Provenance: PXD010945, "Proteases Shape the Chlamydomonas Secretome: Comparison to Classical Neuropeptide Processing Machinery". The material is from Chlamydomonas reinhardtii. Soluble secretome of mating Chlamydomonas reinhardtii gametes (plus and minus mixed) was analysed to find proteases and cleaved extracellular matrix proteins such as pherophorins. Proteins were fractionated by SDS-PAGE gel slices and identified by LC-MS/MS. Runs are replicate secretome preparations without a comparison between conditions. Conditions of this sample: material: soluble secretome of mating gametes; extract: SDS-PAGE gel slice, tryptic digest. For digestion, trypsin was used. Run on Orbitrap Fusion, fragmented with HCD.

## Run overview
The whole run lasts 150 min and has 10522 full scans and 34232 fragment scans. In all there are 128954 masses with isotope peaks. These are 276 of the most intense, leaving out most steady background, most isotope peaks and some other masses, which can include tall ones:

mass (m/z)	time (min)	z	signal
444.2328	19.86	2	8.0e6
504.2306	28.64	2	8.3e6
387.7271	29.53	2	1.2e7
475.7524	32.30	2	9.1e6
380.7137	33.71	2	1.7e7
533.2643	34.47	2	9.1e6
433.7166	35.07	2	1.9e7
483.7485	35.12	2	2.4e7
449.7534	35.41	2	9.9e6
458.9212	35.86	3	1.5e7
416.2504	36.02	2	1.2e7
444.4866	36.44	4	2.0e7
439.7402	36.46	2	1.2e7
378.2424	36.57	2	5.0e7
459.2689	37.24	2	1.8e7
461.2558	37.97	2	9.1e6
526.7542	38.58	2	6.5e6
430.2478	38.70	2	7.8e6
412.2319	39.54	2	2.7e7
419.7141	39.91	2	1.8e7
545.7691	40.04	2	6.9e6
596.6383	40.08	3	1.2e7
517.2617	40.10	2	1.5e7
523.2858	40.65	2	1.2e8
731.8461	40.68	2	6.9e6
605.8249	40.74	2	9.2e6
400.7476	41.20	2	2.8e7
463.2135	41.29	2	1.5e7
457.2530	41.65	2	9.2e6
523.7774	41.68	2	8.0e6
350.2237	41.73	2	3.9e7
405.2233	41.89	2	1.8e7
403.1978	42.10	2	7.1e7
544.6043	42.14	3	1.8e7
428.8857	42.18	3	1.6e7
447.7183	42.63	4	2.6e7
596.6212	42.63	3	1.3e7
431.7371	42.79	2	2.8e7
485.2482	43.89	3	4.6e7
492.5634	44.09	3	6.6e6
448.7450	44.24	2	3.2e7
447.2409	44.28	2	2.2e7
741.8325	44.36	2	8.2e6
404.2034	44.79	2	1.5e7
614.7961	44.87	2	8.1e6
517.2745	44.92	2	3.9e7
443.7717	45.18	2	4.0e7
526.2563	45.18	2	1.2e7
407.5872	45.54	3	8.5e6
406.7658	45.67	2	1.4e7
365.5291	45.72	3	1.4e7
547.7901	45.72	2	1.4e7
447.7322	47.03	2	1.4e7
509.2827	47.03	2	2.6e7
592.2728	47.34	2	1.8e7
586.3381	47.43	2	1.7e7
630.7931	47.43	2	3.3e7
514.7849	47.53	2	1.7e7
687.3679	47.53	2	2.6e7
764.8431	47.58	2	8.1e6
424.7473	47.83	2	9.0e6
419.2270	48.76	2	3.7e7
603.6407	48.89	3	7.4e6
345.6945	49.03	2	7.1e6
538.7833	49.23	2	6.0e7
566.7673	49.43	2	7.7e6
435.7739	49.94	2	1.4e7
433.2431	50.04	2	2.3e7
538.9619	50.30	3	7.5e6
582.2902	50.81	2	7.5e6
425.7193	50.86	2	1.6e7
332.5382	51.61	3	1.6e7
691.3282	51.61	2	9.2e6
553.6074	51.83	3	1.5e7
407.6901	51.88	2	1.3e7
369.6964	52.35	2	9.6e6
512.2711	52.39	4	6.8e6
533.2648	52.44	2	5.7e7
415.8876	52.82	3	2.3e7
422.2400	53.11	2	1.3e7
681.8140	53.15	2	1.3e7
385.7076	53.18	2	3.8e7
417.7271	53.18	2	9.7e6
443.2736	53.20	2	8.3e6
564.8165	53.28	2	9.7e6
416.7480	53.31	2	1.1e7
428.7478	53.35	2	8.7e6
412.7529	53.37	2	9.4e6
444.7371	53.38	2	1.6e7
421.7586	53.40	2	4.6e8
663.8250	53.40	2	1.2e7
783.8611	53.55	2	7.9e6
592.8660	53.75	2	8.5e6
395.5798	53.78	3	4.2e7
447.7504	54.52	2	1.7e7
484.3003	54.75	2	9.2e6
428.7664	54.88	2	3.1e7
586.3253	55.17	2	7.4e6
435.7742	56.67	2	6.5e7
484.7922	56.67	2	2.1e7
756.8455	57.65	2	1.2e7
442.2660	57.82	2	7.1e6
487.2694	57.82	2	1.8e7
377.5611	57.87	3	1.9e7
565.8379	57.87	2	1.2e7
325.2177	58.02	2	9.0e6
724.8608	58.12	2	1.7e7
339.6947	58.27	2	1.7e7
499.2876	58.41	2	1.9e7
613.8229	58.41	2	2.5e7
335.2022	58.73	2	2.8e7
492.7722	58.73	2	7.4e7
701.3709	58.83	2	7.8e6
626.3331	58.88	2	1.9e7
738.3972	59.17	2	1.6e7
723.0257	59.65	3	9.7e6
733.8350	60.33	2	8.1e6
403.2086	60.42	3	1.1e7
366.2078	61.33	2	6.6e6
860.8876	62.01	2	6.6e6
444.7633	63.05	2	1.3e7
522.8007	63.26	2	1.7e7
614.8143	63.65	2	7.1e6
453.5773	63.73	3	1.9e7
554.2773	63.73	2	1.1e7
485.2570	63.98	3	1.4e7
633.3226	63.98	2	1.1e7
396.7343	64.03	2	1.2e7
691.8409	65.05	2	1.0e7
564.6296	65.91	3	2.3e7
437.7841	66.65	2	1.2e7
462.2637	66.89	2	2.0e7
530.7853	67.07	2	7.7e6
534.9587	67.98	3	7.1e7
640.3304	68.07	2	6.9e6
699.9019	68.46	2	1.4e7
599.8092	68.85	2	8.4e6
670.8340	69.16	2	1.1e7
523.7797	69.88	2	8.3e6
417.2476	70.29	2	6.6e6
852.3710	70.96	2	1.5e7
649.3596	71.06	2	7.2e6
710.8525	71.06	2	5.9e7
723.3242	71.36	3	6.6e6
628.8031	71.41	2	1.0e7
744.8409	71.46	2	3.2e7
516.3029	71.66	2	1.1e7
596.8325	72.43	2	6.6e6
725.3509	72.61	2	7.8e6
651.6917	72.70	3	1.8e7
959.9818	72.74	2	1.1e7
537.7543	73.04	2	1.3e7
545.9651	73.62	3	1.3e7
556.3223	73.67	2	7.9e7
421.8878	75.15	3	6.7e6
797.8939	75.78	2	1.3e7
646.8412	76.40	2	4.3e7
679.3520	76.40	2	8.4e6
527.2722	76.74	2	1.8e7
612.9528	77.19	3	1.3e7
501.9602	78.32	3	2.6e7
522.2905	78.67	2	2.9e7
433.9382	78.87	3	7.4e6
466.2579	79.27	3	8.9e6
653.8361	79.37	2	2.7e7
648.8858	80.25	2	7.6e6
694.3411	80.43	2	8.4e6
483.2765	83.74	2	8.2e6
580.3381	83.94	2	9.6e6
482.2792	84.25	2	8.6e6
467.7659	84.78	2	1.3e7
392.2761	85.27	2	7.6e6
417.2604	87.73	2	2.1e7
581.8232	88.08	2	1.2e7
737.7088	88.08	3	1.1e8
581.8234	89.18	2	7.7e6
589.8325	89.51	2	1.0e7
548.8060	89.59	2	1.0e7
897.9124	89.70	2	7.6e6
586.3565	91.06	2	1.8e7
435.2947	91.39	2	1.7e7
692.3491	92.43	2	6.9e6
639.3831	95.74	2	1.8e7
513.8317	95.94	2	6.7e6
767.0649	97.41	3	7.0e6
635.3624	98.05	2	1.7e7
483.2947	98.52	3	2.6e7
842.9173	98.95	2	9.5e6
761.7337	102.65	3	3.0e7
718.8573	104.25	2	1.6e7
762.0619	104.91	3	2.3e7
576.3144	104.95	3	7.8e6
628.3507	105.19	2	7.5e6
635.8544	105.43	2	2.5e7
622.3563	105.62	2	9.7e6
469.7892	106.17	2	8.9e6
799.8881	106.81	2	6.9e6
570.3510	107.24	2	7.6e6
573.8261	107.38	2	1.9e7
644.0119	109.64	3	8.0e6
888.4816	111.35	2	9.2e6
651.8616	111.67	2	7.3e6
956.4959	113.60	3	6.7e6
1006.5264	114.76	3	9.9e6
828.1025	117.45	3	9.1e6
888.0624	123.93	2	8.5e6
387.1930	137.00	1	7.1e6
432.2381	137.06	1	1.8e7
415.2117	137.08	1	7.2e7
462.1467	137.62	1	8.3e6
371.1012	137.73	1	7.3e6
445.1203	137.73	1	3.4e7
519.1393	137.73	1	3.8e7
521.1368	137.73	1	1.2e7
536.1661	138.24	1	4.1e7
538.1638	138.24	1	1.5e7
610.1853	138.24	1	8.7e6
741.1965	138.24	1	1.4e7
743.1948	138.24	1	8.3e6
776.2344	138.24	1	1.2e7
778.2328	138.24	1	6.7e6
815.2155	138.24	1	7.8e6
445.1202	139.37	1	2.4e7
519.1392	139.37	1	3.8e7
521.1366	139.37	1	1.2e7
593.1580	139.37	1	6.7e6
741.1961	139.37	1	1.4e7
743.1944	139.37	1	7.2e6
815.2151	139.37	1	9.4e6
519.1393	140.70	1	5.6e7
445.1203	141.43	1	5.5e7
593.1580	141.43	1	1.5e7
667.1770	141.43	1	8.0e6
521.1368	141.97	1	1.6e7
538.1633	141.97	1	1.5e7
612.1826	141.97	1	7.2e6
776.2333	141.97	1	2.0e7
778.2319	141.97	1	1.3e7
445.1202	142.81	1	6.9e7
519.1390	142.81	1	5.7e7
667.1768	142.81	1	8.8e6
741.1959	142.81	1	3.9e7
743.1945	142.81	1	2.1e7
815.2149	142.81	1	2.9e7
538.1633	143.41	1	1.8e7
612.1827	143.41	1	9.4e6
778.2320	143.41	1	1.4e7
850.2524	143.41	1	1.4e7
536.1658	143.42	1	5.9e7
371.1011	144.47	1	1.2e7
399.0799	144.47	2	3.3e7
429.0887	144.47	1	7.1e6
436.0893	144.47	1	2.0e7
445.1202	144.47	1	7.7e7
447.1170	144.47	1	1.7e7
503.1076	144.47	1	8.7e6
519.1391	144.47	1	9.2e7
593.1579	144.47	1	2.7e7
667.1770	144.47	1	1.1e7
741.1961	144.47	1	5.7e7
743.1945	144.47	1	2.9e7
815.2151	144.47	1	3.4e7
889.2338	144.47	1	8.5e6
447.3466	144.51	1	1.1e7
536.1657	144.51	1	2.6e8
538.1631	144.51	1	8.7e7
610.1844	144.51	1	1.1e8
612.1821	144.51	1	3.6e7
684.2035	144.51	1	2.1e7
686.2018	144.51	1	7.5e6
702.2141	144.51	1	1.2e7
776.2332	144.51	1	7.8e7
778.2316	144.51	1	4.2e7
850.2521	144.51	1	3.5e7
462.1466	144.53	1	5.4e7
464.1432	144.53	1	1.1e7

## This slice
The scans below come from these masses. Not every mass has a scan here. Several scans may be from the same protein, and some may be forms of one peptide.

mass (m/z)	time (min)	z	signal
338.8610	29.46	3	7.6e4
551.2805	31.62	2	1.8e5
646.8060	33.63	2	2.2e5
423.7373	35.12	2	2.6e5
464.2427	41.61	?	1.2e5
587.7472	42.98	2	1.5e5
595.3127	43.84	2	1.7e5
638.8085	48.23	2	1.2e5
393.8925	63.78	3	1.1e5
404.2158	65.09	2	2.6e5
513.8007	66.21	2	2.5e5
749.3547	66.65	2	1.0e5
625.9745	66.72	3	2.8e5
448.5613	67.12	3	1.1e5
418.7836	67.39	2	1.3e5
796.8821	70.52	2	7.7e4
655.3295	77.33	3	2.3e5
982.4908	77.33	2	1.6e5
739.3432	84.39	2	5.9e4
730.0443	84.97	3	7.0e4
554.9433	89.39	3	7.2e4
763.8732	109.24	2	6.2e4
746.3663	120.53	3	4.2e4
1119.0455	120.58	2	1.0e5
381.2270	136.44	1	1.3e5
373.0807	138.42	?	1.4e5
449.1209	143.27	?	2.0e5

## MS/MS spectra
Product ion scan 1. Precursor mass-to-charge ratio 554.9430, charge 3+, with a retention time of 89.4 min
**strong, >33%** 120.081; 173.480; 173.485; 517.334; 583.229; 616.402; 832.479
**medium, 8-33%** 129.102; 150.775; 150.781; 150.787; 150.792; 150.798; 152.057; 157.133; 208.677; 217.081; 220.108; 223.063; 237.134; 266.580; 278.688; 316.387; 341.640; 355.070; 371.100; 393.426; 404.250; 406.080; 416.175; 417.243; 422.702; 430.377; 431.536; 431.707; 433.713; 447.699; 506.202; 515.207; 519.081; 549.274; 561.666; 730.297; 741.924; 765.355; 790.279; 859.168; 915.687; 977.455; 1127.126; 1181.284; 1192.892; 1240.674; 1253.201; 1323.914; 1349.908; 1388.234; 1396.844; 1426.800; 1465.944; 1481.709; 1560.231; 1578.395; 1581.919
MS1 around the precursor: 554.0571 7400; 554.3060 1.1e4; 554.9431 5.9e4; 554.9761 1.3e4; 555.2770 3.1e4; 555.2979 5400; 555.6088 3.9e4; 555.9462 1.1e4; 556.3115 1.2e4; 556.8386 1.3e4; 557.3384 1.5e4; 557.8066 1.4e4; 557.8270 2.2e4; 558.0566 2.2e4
Match: VHDAC(+57.02)FTSEVLGSLK
P(correct): 99%
Source protein: GTP cyclohydrolase II (CHLRE_09g393900v5, A0A2K3DDB1)
Peak annotations:
  120.081 F immonium
  129.102 y1-H2O
  237.134 b2
  404.250 y4
  416.175 b7++
  515.207 b9-H2O++
  517.334 y5
  583.229 b5
  616.402 y6
  730.297 b6
  832.479 y8

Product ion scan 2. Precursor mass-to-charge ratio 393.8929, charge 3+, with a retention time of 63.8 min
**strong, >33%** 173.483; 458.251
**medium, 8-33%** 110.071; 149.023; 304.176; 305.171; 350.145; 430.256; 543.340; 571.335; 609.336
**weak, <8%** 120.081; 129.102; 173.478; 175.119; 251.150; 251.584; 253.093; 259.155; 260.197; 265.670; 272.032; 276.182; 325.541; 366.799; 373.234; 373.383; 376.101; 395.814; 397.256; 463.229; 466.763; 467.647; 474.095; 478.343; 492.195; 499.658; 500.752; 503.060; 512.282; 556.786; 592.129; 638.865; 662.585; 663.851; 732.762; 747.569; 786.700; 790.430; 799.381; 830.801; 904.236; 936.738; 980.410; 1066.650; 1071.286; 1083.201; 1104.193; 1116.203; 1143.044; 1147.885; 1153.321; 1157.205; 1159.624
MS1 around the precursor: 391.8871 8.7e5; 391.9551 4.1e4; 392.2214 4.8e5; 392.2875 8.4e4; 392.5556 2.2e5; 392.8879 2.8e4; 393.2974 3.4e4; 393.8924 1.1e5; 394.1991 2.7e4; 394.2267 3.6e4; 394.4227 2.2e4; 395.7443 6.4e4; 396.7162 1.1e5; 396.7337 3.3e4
Match: RFPGLPDHLK
P(correct): 99%
Source protein: 2-C-methyl-D-erythritol 4-phosphate cytidylyltransferase, chloroplastic (CHLRE_16g679669v5, A8JAC5)
Peak annotations:
  110.071 H immonium
  120.081 F immonium
  129.102 y1-H2O
  260.197 y2
  276.182 a2
  304.176 b2
  305.171 y5++
  350.145 int. PDH
  373.234 a3
  397.256 y3
  430.256 a4
  458.251 b4
  463.229 int. LPDH
  512.282 y4
  543.340 a5
  571.335 b5
  609.336 y5

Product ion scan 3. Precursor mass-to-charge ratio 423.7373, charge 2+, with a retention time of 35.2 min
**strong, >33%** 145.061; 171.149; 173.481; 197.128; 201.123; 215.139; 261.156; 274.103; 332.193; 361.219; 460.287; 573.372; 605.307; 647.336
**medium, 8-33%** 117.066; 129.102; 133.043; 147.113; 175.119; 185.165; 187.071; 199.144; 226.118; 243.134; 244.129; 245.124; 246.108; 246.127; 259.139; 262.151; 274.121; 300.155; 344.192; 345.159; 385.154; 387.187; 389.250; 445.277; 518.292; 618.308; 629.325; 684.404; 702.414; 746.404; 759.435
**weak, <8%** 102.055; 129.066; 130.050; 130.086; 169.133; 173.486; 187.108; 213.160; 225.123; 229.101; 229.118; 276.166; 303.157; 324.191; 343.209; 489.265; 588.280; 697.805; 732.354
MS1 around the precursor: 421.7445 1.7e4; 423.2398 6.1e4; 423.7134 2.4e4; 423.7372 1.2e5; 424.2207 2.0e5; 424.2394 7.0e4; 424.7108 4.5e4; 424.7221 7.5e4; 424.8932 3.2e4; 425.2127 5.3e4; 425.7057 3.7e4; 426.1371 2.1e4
Match: SGELVVSR
P(correct): 99%
Source protein: Uncharacterized protein (CHLRE_06g278261v5, A8J8V1)
Peak annotations:
  102.055 E immonium
  117.066 a2
  145.061 b2
  175.119 y1
  245.124 y2-NH3
  246.108 a3
  262.151 y2
  274.103 b3
  300.155 int. GEL
  343.209 y3-H2O
  344.192 y3-NH3
  361.219 y3
  387.187 b4
  460.287 y4
  573.372 y5
  684.404 y6-H2O
  702.414 y6
  759.435 y7

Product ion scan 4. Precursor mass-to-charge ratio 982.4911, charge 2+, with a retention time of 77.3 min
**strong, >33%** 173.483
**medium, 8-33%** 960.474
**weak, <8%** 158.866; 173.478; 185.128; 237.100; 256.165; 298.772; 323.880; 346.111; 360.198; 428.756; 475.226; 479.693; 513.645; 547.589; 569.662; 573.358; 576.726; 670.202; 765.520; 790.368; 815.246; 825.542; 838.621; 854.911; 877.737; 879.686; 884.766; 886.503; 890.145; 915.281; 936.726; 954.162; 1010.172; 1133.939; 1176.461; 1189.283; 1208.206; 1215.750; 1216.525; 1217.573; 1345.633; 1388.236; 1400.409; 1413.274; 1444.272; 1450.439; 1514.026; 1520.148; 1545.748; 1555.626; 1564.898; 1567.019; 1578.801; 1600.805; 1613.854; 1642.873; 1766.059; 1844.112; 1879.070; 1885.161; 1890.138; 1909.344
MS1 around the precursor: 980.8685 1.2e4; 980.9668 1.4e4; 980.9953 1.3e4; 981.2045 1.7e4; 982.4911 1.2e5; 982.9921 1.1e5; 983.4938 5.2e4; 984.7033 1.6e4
Match: IAAYSLQEQGLDTVDANR
P(correct): 99%
Source protein: GTP cyclohydrolase II (CHLRE_09g393900v5, A0A2K3DDB1)
Peak annotations:
  185.128 b2
  256.165 b3
  360.198 y3
  475.226 y4
  790.368 y7
  854.911 y15++
  960.474 y9
  1217.573 y11
  1345.633 y12
  1545.748 y14

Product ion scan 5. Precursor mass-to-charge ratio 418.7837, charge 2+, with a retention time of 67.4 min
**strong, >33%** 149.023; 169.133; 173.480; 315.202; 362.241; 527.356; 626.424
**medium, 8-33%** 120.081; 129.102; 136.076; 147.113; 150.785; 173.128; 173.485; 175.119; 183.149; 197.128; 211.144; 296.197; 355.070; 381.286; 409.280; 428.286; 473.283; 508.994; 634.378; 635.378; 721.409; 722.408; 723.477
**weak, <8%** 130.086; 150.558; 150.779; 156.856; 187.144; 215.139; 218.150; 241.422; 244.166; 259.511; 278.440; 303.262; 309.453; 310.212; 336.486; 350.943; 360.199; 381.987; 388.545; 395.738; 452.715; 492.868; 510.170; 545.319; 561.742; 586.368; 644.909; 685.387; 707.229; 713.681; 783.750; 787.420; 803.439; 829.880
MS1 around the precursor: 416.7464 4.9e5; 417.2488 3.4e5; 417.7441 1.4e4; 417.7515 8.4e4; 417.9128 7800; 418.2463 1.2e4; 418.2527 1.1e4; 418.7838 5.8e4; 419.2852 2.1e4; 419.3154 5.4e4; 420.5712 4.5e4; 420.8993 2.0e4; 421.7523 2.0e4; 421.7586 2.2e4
Match: LPVVLPAK
P(correct): 99%
Source protein: CBM20 domain-containing protein (CHLRE_09g394547v5, A0A2K3DEF9)
Peak annotations:
  129.102 y1-H2O
  130.086 y1-NH3
  147.113 y1
  183.149 a2
  211.144 b2
  218.150 y2
  296.197 int. PVV
  310.212 b3
  315.202 y3
  362.241 y7++
  381.286 a4
  409.280 b4
  428.286 y4
  527.356 y5
  626.424 y6
  723.477 y7

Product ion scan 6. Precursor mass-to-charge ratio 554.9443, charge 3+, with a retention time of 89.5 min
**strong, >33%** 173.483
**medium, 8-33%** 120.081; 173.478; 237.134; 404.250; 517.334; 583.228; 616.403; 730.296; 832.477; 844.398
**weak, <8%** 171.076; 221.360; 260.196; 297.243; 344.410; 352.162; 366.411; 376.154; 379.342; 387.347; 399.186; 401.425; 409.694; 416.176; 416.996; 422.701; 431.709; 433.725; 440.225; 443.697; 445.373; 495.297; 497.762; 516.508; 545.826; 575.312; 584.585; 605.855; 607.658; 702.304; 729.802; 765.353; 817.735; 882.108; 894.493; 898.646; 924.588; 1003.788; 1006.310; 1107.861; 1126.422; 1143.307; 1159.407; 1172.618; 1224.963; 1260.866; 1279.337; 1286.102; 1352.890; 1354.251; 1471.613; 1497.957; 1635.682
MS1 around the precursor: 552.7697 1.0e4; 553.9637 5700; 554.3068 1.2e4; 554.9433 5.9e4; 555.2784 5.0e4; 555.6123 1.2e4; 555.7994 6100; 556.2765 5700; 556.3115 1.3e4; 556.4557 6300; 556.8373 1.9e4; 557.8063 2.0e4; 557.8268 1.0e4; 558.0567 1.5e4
Same precursor as scan 1 and at about the same time. Recurring here: that scan's b2, b5, b6, b7++, y4, y5, y6 and y8.
Match: VHDAC(+57.02)FTSEVLGSLK
P(correct): 99%
Source protein: GTP cyclohydrolase II (CHLRE_09g393900v5, A0A2K3DDB1)
Peak annotations:
  120.081 F immonium
  237.134 b2
  260.196 y2
  352.162 b3
  404.250 y4
  416.176 b7++
  517.334 y5
  583.228 b5
  616.403 y6
  702.304 a6
  730.296 b6
  832.477 y8

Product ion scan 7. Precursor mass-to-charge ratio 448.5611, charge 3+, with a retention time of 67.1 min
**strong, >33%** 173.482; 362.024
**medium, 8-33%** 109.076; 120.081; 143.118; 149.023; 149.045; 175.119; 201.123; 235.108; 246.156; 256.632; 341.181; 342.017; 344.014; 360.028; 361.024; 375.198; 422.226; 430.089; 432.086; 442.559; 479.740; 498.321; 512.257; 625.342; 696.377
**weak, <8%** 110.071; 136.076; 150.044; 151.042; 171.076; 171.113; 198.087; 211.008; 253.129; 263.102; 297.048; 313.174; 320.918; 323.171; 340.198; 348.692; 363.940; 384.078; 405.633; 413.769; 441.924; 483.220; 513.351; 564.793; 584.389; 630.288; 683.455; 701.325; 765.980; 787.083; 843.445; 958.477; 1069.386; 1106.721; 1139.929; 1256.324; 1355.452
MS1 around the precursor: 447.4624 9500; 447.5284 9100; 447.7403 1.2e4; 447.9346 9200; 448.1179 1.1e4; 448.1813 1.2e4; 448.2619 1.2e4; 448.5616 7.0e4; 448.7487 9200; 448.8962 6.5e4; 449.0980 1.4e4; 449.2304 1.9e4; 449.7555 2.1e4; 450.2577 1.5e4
Match: QSGIDFALHEAR
P(correct): 99%
Source protein: poly(A)-specific ribonuclease (CHLRE_03g157300v5, A0A2K3DW42)
Peak annotations:
  110.071 H immonium
  120.081 F immonium
  175.119 y1
  198.087 b2-H2O
  246.156 y2
  256.632 y4++
  313.174 y5++
  348.692 y6++
  375.198 y3
  422.226 y7++
  442.559 precursor-H2O+++
  479.740 y8++
  483.220 b5-H2O
  512.257 y4
  564.793 y10++
  625.342 y5
  630.288 b6-H2O
  696.377 y6
  701.325 b7-H2O
  843.445 y7
  958.477 y8

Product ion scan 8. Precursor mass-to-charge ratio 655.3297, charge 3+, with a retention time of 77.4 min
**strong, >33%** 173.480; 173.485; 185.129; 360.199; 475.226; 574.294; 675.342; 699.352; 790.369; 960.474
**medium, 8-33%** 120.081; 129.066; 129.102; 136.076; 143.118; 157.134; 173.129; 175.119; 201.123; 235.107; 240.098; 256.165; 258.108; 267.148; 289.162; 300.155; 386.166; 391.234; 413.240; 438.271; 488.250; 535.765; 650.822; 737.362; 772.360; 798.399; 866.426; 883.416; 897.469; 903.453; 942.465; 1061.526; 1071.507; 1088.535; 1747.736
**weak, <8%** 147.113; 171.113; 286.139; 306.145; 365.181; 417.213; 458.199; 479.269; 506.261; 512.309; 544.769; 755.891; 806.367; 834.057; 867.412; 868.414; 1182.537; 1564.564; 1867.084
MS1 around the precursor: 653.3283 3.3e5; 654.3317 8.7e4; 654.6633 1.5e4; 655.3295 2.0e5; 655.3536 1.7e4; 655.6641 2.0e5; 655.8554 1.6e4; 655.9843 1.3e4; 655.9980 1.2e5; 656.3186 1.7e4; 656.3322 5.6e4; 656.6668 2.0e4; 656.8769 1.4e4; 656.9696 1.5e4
Same neutral mass as scan 4, in a different charge state and at about the same time. The peaks in common include that scan's b2, b3, y3, y4, y7 and y9.
Match: IAAYSLQEQGLDTVDANR
P(correct): 99%
Source protein: GTP cyclohydrolase II (CHLRE_09g393900v5, A0A2K3DDB1)
Peak annotations:
  136.076 Y immonium
  143.118 int. GL-CO
  157.134 a2
  171.113 int. GL
  173.129 int. SL-CO
  175.119 y1
  185.129 b2
  201.123 int. SL
  235.107 int. AY
  240.098 int. QE-H2O
  256.165 b3
  258.108 int. QE
  286.139 int. GLD
  289.162 y2
  306.145 int. AAY
  360.199 y3
  386.166 int. QEQ
  458.199 y4-NH3
  475.226 y4
  488.250 b5-H2O
  506.261 b5
  535.765 y10-H2O++
  544.769 y10++
  574.294 y5
  675.342 y6
  772.360 y7-H2O
  790.369 y7
  903.453 y8
  942.465 y9-H2O
  960.474 y9
  1061.526 b10
  1071.507 y10-NH3
  1088.535 y10

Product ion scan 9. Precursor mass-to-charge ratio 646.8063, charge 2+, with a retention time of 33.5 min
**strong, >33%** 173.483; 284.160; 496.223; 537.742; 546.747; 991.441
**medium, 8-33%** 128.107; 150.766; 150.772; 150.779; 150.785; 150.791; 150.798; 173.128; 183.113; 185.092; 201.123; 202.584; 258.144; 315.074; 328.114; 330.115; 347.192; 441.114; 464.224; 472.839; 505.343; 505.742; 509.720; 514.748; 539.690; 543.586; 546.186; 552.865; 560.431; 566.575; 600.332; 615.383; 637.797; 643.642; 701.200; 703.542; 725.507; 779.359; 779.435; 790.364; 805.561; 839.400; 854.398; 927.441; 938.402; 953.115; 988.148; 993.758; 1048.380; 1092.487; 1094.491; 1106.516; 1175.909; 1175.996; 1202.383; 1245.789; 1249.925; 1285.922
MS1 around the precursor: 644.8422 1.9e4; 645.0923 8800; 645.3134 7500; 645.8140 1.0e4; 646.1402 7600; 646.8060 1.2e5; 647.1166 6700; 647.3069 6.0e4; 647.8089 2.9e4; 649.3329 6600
Match: VTTPDDM(+15.99)AVAEK
P(correct): 90%
Source protein: 2-C-methyl-D-erythritol 4-phosphate cytidylyltransferase, chloroplastic (CHLRE_16g679669v5, A8JAC5)
Peak annotations:
  173.128 a2
  183.113 b2-H2O
  201.123 b2
  258.144 y2-H2O
  284.160 b3-H2O
  328.114 int. PDD
  347.192 y3
  464.224 y9-CH4SO++
  496.223 y9++
  514.748 y10-CH4SO++
  537.742 y10-H2O++
  546.186 int. PDDM(+15.99)A
  546.747 y10++
  600.332 y6-CH4SO
  637.797 precursor-H2O++
  779.359 y7
  927.441 y9-CH4SO
  991.441 y9
  1092.487 y10

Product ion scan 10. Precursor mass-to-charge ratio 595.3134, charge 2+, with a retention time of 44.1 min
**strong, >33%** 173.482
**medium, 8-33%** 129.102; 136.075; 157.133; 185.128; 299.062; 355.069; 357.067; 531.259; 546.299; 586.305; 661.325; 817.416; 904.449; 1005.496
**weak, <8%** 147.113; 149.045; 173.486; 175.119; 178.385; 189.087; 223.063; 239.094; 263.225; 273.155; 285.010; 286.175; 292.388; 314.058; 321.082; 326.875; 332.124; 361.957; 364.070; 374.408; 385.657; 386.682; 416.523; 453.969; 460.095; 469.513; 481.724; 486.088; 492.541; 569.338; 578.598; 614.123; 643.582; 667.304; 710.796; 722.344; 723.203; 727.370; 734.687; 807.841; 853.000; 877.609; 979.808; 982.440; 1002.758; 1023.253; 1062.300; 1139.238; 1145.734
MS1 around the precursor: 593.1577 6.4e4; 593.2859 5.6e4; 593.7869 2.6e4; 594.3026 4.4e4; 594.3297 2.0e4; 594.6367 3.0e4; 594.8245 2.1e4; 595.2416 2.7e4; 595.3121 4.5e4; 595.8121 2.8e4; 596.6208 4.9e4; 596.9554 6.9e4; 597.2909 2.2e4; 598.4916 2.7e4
Match: ALTSGVDAATAGR
P(correct): 99%
Source protein: Uncharacterized protein (CHLRE_02g144005v5, A0A2K3E3X9)
Peak annotations:
  157.133 a2
  175.119 y1
  185.128 b2
  286.175 b3
  546.299 y6
  586.305 precursor-H2O++
  661.325 y7
  817.416 y9
  904.449 y10
  1005.496 y11

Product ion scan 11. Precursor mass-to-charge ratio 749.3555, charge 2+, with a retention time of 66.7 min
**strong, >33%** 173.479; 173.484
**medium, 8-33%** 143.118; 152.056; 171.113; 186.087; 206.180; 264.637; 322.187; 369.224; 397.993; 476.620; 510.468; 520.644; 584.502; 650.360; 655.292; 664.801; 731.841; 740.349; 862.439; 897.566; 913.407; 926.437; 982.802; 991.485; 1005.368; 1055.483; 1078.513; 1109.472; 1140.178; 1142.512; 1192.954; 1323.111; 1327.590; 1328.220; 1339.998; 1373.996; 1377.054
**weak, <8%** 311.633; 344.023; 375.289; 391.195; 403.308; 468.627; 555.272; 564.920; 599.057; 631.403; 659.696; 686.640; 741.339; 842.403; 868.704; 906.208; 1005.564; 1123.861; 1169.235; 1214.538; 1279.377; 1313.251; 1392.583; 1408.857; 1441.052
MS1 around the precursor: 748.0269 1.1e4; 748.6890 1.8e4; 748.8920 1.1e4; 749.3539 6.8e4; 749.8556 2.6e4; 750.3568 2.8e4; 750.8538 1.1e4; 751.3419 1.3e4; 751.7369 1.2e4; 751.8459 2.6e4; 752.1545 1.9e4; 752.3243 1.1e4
Match: GIGQSEEM(+15.99)NTLFR
P(correct): 99%
Source protein: HTH La-type RNA-binding domain-containing protein (CHLRE_10g441200v5, A0A2K3DAI3)
Peak annotations:
  143.118 a2
  171.113 b2
  322.187 y2
  650.360 y5
  655.292 y11-H2O++
  740.349 precursor-H2O++
  862.439 y7-CH4SO
  926.437 y7
  991.485 y8-CH4SO
  1055.483 y8
  1078.513 y9-CH4SO
  1142.512 y9
  1327.590 y11

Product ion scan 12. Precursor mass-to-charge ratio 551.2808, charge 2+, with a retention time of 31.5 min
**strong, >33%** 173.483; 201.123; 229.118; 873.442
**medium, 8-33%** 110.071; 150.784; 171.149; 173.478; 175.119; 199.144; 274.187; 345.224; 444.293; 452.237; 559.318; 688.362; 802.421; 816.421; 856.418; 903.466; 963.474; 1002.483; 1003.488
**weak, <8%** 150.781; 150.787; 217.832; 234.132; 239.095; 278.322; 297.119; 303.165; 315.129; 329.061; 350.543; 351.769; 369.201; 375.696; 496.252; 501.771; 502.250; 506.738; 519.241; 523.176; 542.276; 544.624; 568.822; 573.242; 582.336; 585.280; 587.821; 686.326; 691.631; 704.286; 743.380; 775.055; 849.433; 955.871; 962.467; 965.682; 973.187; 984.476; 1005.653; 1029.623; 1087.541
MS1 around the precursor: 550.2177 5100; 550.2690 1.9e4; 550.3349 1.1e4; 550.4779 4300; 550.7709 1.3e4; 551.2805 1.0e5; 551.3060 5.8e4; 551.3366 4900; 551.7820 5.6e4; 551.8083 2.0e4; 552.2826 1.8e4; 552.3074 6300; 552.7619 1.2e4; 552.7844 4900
Match: VEGQEDVAVR
P(correct): 99%
Source protein: GTP cyclohydrolase II (CHLRE_09g393900v5, A0A2K3DDB1)
Peak annotations:
  175.119 y1
  201.123 a2
  229.118 b2
  274.187 y2
  297.119 int. EGQ-H2O
  315.129 int. EGQ
  345.224 y3
  444.293 y4
  542.276 precursor-H2O++
  559.318 y5
  688.362 y6
  816.421 y7
  856.418 y8-NH3
  873.442 y8
  984.476 y9-H2O
  1002.483 y9
  1003.488 y9 isotope

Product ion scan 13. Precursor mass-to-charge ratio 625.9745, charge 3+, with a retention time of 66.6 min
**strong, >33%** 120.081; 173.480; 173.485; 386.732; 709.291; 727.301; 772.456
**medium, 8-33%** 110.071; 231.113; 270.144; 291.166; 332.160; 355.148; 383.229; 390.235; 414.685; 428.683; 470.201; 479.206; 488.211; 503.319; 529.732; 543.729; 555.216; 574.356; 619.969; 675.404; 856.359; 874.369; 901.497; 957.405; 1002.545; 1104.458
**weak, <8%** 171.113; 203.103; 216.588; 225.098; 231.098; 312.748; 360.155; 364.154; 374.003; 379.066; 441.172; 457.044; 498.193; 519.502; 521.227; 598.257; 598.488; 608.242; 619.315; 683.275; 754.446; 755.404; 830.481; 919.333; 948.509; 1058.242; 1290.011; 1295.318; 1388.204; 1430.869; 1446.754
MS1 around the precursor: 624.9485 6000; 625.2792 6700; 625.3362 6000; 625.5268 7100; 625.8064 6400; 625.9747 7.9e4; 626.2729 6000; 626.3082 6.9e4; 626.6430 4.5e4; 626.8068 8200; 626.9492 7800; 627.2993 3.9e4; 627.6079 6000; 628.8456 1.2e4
Match: HSTDGGATFTEPTAIVSGK
P(correct): 99%
Source protein: GTP cyclohydrolase II (CHLRE_09g393900v5, A0A2K3DDB1)
Peak annotations:
  110.071 H immonium
  120.081 F immonium
  203.103 int. TE-CO
  225.098 b2
  231.098 int. TE
  270.144 int. PTA
  291.166 y3
  355.148 b8-H2O++
  364.154 b8++
  383.229 int. PTAI
  386.732 y8++
  390.235 y4
  428.683 b9-H2O++
  441.172 b4
  470.201 a5
  479.206 b10-H2O++
  488.211 b10++
  498.193 b5
  503.319 y5
  543.729 b11-H2O++
  555.216 b6
  574.356 y6
  608.242 b7-H2O
  619.969 precursor-H2O+++
  675.404 y7
  709.291 b8-H2O
  727.301 b8
  754.446 y8-H2O
  772.456 y8
  856.359 b9-H2O
  874.369 b9
  901.497 y9
  957.405 b10-H2O
  1002.545 y10
  1104.458 b11

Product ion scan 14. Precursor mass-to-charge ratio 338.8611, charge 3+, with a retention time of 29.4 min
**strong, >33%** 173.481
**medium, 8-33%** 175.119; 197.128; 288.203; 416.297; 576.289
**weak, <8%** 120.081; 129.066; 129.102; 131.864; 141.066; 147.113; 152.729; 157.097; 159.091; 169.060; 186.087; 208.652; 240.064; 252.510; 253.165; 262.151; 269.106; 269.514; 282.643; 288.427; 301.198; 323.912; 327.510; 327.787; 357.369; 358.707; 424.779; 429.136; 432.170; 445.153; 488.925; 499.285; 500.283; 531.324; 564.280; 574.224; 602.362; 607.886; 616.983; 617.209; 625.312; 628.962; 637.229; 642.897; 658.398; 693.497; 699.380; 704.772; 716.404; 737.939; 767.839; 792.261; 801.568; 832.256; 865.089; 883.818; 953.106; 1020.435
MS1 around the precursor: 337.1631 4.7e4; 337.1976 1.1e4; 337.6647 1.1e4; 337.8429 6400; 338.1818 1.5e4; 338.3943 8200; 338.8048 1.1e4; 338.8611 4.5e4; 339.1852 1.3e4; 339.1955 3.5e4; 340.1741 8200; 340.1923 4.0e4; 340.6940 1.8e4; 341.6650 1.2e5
Match: QQQVDKIR
P(correct): 90%
Source protein: Calponin-homology (CH) domain-containing protein (CHLRE_16g680232v5, A0A2K3CU18)
Peak annotations:
  175.119 y1
  208.652 y3++
  288.203 y2
  416.297 y3
  531.324 y4

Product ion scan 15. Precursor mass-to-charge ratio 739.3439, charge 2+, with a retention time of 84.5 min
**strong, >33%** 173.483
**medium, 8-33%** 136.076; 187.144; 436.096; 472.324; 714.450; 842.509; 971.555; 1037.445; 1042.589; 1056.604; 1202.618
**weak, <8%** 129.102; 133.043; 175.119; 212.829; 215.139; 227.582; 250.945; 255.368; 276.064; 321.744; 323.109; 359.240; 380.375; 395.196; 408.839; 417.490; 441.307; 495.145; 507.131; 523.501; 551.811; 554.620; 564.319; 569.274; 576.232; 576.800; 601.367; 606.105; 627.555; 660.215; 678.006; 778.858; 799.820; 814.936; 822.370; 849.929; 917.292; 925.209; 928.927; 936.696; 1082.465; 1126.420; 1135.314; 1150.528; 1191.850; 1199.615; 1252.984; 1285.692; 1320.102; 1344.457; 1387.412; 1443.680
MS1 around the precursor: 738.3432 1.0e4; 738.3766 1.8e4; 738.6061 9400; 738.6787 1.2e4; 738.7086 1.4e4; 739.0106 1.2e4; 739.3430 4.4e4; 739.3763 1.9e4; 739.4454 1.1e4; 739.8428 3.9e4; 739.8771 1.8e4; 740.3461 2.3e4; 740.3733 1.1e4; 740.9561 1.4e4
Match: C(+57.02)DC(+57.02)AEQLELALR
P(correct): 99%
Source protein: GTP cyclohydrolase II (CHLRE_09g393900v5, A0A2K3DDB1)
Peak annotations:
  133.043 a1
  175.119 y1
  276.064 b2
  359.240 y3
  436.096 b3
  472.324 y4
  507.131 b4
  601.367 y5
  714.450 y6
  842.509 y7
  971.555 y8
  1042.589 y9
  1202.618 y10

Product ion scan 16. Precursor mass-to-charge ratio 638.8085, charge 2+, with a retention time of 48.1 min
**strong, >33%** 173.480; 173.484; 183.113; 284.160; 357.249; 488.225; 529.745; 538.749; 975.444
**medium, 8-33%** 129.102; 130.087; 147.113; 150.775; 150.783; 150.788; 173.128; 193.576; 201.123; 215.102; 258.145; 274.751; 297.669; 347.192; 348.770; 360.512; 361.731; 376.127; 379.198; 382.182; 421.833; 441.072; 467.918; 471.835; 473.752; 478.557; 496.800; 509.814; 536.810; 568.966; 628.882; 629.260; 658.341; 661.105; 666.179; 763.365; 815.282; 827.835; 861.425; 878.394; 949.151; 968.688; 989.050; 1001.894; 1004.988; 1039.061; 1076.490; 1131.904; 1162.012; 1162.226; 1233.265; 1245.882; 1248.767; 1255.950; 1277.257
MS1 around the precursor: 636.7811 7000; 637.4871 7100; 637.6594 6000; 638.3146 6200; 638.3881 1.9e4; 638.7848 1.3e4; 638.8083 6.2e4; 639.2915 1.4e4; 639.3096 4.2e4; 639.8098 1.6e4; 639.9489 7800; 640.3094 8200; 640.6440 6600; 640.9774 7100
Compared with scan 9, this peptide measures about 16.00 Da lighter. Recurring here: that scan's b2 and y3. Moved by the same mass, divided by the ion's charge: scan 9's y7 to 763.365, y9 to 975.444, y9++ to 488.225, y10 to 1076.490, y10++ to 538.749.
Match: VTTPDDMAVAEK
P(correct): 99%
Source protein: 2-C-methyl-D-erythritol 4-phosphate cytidylyltransferase, chloroplastic (CHLRE_16g679669v5, A8JAC5)
Peak annotations:
  129.102 y1-H2O
  130.087 y1-NH3
  147.113 y1
  173.128 a2
  183.113 b2-H2O
  201.123 b2
  258.145 y2-H2O
  284.160 b3-H2O
  347.192 y3
  382.182 y7++
  488.225 y9++
  529.745 y10-H2O++
  538.749 y10++
  629.260 int. PDDMAV
  763.365 y7
  878.394 y8
  975.444 y9
  1076.490 y10

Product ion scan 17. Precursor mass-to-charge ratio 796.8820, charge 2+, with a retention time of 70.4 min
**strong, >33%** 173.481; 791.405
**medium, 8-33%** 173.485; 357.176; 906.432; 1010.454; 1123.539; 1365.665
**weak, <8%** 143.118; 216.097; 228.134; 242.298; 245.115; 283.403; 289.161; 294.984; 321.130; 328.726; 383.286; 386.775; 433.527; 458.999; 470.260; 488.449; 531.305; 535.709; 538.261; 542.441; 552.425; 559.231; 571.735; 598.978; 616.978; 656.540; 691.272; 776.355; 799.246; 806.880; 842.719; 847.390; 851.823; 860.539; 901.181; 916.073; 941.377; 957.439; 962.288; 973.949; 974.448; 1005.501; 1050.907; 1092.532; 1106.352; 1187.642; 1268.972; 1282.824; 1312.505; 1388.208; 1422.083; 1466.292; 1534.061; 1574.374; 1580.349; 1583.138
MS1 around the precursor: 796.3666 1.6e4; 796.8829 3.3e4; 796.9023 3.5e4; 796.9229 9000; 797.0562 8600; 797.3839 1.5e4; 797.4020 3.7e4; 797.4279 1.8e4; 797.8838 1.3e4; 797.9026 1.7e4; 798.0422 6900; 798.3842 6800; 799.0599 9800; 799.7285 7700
Match: GITNDSVDPGVDTFR
P(correct): 90%
Source protein: Uncharacterized protein (CHLRE_09g400367v5, A8J7U7)
Peak annotations:
  143.118 a2
  538.261 y4
  791.405 y7
  906.432 y8
  1005.501 y9
  1092.532 y10
Probably mixed in: VQEILYAATAEDGGR (2+, m/z 796.90): b2 228.134, y3 289.161, b3 357.176, b4 470.260, y8 776.355, y9 847.390, y10 1010.454, y11 1123.539, y13 1365.665

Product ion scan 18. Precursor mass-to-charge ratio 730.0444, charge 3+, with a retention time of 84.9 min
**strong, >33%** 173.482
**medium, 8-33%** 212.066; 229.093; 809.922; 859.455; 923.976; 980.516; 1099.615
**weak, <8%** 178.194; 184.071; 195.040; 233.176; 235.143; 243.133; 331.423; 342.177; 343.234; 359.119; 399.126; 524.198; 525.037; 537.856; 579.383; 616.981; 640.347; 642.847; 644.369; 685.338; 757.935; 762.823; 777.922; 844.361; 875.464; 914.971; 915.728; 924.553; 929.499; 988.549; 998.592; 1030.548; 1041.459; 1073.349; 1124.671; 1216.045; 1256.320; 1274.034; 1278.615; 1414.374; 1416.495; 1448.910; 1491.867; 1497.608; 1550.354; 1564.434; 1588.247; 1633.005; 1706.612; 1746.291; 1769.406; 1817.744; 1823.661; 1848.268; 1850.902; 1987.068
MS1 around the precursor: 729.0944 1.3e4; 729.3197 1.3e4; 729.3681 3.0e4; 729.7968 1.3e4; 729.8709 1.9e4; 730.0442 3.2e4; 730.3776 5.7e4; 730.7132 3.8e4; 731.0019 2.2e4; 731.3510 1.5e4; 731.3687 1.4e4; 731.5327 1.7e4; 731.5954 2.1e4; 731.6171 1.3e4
Match: NNLEVTDDVSIIEAM(+15.99)GKPVK
P(correct): 90%
Source protein: 2-C-methyl-D-erythritol 4-phosphate cytidylyltransferase, chloroplastic (CHLRE_16g679669v5, A8JAC5)
Peak annotations:
  212.066 b2-NH3
  229.093 b2
  342.177 b3
  343.234 y3
  644.369 y12++
  777.922 y15-CH4SO++
  809.922 y15++
  859.455 y16++
  875.464 y8
  914.971 y17-H2O++
  923.976 y17++
  924.553 y9-CH4SO
  980.516 y18++
  988.549 y9
  1124.671 y11-CH4SO

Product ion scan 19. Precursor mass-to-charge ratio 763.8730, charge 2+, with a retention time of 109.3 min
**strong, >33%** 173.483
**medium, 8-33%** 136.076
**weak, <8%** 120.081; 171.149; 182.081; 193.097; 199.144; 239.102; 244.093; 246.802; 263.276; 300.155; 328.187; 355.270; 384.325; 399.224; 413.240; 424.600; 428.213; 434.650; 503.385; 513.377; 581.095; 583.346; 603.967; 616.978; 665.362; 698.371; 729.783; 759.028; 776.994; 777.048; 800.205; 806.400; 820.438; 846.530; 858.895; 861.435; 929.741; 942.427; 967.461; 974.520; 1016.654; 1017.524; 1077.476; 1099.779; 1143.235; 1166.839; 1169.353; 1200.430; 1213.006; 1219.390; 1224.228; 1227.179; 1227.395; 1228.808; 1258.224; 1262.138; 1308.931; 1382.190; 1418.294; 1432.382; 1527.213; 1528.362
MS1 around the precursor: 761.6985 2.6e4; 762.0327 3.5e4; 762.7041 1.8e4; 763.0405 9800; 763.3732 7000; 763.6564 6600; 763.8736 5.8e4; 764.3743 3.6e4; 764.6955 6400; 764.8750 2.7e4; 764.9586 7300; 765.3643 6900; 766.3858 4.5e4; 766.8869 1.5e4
Match: VVEALADYLADQGY
P(correct): 99%
Source protein: Profilin (CHLRE_10g427250v5, Q94KS3)
Peak annotations:
  136.076 Y immonium
  171.149 a2
  182.081 y1
  199.144 b2
  239.102 y2
  328.187 b3
  399.224 b4
  583.346 b6
  698.371 b7
  861.435 b8
  974.520 b9

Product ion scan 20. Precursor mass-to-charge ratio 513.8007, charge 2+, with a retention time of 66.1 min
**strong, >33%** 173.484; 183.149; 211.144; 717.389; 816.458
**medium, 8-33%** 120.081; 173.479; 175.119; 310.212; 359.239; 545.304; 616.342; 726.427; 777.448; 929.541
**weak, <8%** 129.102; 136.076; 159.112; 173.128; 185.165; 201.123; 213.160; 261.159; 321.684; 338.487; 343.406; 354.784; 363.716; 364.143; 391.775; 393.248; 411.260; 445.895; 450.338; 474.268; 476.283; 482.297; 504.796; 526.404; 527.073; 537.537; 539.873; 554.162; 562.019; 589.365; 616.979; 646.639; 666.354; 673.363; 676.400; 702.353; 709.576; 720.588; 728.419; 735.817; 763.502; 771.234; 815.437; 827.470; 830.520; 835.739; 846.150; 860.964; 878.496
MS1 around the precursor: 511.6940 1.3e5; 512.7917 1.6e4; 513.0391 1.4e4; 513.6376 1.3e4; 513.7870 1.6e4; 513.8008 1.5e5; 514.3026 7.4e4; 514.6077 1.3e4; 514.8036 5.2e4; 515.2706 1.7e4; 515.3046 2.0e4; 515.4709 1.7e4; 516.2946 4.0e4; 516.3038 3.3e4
Match: PLVTAADALR
P(correct): 99%
Source protein: 2-C-methyl-D-erythritol 4-phosphate cytidylyltransferase, chloroplastic (CHLRE_16g679669v5, A8JAC5)
Peak annotations:
  173.128 int. VT-CO
  175.119 y1
  183.149 a2
  185.165 int. LV-CO
  201.123 int. VT
  211.144 b2
  213.160 int. LV
  310.212 b3
  359.239 y3
  393.248 b4-H2O
  411.260 b4
  474.268 y4
  482.297 b5
  504.796 precursor-H2O++
  545.304 y5
  616.342 y6
  717.389 y7
  816.458 y8
  929.541 y9

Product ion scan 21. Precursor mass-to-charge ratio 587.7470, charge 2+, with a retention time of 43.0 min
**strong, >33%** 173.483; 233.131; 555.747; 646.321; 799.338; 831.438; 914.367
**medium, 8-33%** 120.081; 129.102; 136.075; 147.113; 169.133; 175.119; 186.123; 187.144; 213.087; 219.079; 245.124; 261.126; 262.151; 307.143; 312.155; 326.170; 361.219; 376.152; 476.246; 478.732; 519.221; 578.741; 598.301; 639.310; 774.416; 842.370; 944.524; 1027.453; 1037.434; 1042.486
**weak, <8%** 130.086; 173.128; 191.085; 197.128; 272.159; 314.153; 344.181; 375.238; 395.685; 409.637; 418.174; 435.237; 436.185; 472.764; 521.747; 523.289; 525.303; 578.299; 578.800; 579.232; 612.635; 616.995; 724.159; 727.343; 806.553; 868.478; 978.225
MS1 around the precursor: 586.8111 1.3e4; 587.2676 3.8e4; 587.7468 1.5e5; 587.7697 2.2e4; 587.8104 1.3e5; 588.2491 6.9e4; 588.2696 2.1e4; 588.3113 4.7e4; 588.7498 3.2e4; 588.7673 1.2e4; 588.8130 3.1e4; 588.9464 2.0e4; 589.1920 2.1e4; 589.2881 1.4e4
Match: M(+15.99)LDC(+57.02)YDVSR
P(correct): 99%
Source protein: Uncharacterized protein (CHLRE_16g682800v5, A0A2K3CUY2)
Peak annotations:
  136.075 Y immonium
  175.119 y1
  197.128 b2-CH4SO
  233.131 a2
  245.124 y2-NH3
  261.126 b2
  262.151 y2
  312.155 b3-CH4SO
  361.219 y3
  376.152 b3
  476.246 y4
  555.747 precursor-CH4SO++
  578.741 precursor-H2O++
  579.232 precursor-NH3++
  639.310 y5
  799.338 y6
  914.367 y7
  1027.453 y8

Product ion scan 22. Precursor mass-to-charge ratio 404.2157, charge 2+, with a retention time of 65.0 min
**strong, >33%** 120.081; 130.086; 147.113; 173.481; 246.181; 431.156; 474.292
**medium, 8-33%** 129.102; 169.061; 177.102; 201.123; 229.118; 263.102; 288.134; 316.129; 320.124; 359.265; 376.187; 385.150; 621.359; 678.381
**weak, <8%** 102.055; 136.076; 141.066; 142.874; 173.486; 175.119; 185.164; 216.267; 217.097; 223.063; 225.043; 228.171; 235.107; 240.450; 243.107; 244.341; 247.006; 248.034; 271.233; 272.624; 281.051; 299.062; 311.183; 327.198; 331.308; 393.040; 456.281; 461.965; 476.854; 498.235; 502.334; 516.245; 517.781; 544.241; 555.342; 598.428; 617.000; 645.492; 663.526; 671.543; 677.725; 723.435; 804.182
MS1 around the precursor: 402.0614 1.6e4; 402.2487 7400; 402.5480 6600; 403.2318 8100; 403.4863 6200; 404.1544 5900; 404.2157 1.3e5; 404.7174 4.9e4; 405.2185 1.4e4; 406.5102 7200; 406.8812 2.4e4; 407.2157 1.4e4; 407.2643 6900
Match: EGFDLVK
P(correct): 70%
Alternatives: EGFDIVK [30%]
These differ only by I and L, which have the same mass.
Source protein: 2-C-methyl-D-erythritol 4-phosphate cytidylyltransferase, chloroplastic (CHLRE_16g679669v5, A8JAC5)
Peak annotations, taking the likeliest candidate:
  102.055 a1
  120.081 F immonium
  129.102 y1-H2O
  130.086 y1-NH3
  147.113 y1
  169.061 b2-H2O
  201.123 int. DL-CO
  228.171 y2-H2O
  229.118 int. DL
  235.107 int. FD-CO
  246.181 y2
  263.102 int. FD
  311.183 y5++
  316.129 b3-H2O
  320.124 int. GFD
  359.265 y3
  376.187 int. FDL
  431.156 b4-H2O
  456.281 y4-H2O
  474.292 y4
  544.241 b5-H2O
  621.359 y5
  678.381 y6

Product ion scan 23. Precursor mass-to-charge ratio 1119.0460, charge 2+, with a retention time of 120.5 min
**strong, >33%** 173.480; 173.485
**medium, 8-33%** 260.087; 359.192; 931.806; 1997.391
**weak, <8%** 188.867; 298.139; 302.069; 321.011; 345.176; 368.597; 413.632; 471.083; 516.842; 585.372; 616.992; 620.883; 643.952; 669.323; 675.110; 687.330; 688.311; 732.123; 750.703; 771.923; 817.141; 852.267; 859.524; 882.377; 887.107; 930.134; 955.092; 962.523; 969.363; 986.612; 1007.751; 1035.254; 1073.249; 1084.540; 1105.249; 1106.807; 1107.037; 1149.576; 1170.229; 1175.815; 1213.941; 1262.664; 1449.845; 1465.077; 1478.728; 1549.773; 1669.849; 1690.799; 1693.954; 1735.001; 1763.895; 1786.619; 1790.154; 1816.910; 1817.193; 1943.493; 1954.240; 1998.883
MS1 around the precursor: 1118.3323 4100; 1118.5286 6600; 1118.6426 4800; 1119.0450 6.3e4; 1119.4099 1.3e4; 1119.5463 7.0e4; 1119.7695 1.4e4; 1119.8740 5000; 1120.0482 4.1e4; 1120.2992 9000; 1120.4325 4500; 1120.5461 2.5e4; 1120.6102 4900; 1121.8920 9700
Match: SGDIDTVADTLSYLVEAGAPDK
P(correct): 90%
Source protein: Uncharacterized protein (CHLRE_16g682800v5, A0A2K3CUY2)
Peak annotations:
  260.087 b3
  359.192 y3
  669.323 y7-H2O
  687.330 y7
  688.311 b7
  1149.576 y11
  1262.664 y12
  1478.728 y14
  1549.773 y15

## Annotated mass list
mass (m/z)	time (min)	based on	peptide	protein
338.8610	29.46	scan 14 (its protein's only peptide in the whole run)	QQQVDKIR	Calponin-homology (CH) domain-containing protein (A0A2K3CU18) (rests on one peptide)
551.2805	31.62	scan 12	VEGQEDVAVR	GTP cyclohydrolase II (A0A2K3DDB1)
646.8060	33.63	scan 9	VTTPDDM(+15.99)AVAEK	2-C-methyl-D-erythritol 4-phosphate cytidylyltransferase, chloroplastic (A8JAC5)
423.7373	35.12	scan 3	SGELVVSR	Uncharacterized protein (A8J8V1)
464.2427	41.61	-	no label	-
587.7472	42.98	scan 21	M(+15.99)LDC(+57.02)YDVSR	Uncharacterized protein (A0A2K3CUY2)
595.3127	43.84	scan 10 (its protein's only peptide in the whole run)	ALTSGVDAATAGR	Uncharacterized protein (A0A2K3E3X9) (rests on one peptide)
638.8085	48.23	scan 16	VTTPDDMAVAEK	2-C-methyl-D-erythritol 4-phosphate cytidylyltransferase, chloroplastic (A8JAC5)
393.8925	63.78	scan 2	RFPGLPDHLK	2-C-methyl-D-erythritol 4-phosphate cytidylyltransferase, chloroplastic (A8JAC5)
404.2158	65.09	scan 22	EGFDLVK (I or L uncertain)	2-C-methyl-D-erythritol 4-phosphate cytidylyltransferase, chloroplastic (A8JAC5)
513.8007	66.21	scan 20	PLVTAADALR	2-C-methyl-D-erythritol 4-phosphate cytidylyltransferase, chloroplastic (A8JAC5)
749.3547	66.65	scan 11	GIGQSEEM(+15.99)NTLFR	HTH La-type RNA-binding domain-containing protein (A0A2K3DAI3)
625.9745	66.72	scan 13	HSTDGGATFTEPTAIVSGK	GTP cyclohydrolase II (A0A2K3DDB1)
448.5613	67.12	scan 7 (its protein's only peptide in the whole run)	QSGIDFALHEAR	poly(A)-specific ribonuclease (A0A2K3DW42) (rests on one peptide)
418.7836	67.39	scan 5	LPVVLPAK	CBM20 domain-containing protein (A0A2K3DEF9)
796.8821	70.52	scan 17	GITNDSVDPGVDTFR	Uncharacterized protein (A8J7U7)
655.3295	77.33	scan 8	IAAYSLQEQGLDTVDANR	GTP cyclohydrolase II (A0A2K3DDB1)
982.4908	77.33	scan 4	IAAYSLQEQGLDTVDANR	GTP cyclohydrolase II (A0A2K3DDB1)
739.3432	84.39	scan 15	C(+57.02)DC(+57.02)AEQLELALR	GTP cyclohydrolase II (A0A2K3DDB1)
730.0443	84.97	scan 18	NNLEVTDDVSIIEAM(+15.99)GKPVK	2-C-methyl-D-erythritol 4-phosphate cytidylyltransferase, chloroplastic (A8JAC5)
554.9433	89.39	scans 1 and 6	VHDAC(+57.02)FTSEVLGSLK	GTP cyclohydrolase II (A0A2K3DDB1)
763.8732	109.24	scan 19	VVEALADYLADQGY	Profilin (Q94KS3)
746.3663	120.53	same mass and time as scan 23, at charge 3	SGDIDTVADTLSYLVEAGAPDK	Uncharacterized protein (A0A2K3CUY2)
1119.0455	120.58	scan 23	SGDIDTVADTLSYLVEAGAPDK	Uncharacterized protein (A0A2K3CUY2)
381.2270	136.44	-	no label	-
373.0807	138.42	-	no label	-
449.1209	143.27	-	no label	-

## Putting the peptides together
- Scans 1, 4, 6, 8, 12, 13 and 15: 5 peptides of GTP cyclohydrolase II (CHLRE_09g393900v5, A0A2K3DDB1). These scans cover residues 105-160 and 186-203 of its 456 residues.
- Scans 2, 9, 16, 18, 20 and 22: 5 peptides of 2-C-methyl-D-erythritol 4-phosphate cytidylyltransferase, chloroplastic (CHLRE_16g679669v5, A8JAC5). These scans cover residues 146-155, 191-200, 255-261, 263-282 and 293-304 of its 319 residues.
- Scans 21 and 23: 2 peptides of Uncharacterized protein (CHLRE_16g682800v5, A0A2K3CUY2). These scans cover residues 47-68 and 168-176 of its 443 residues.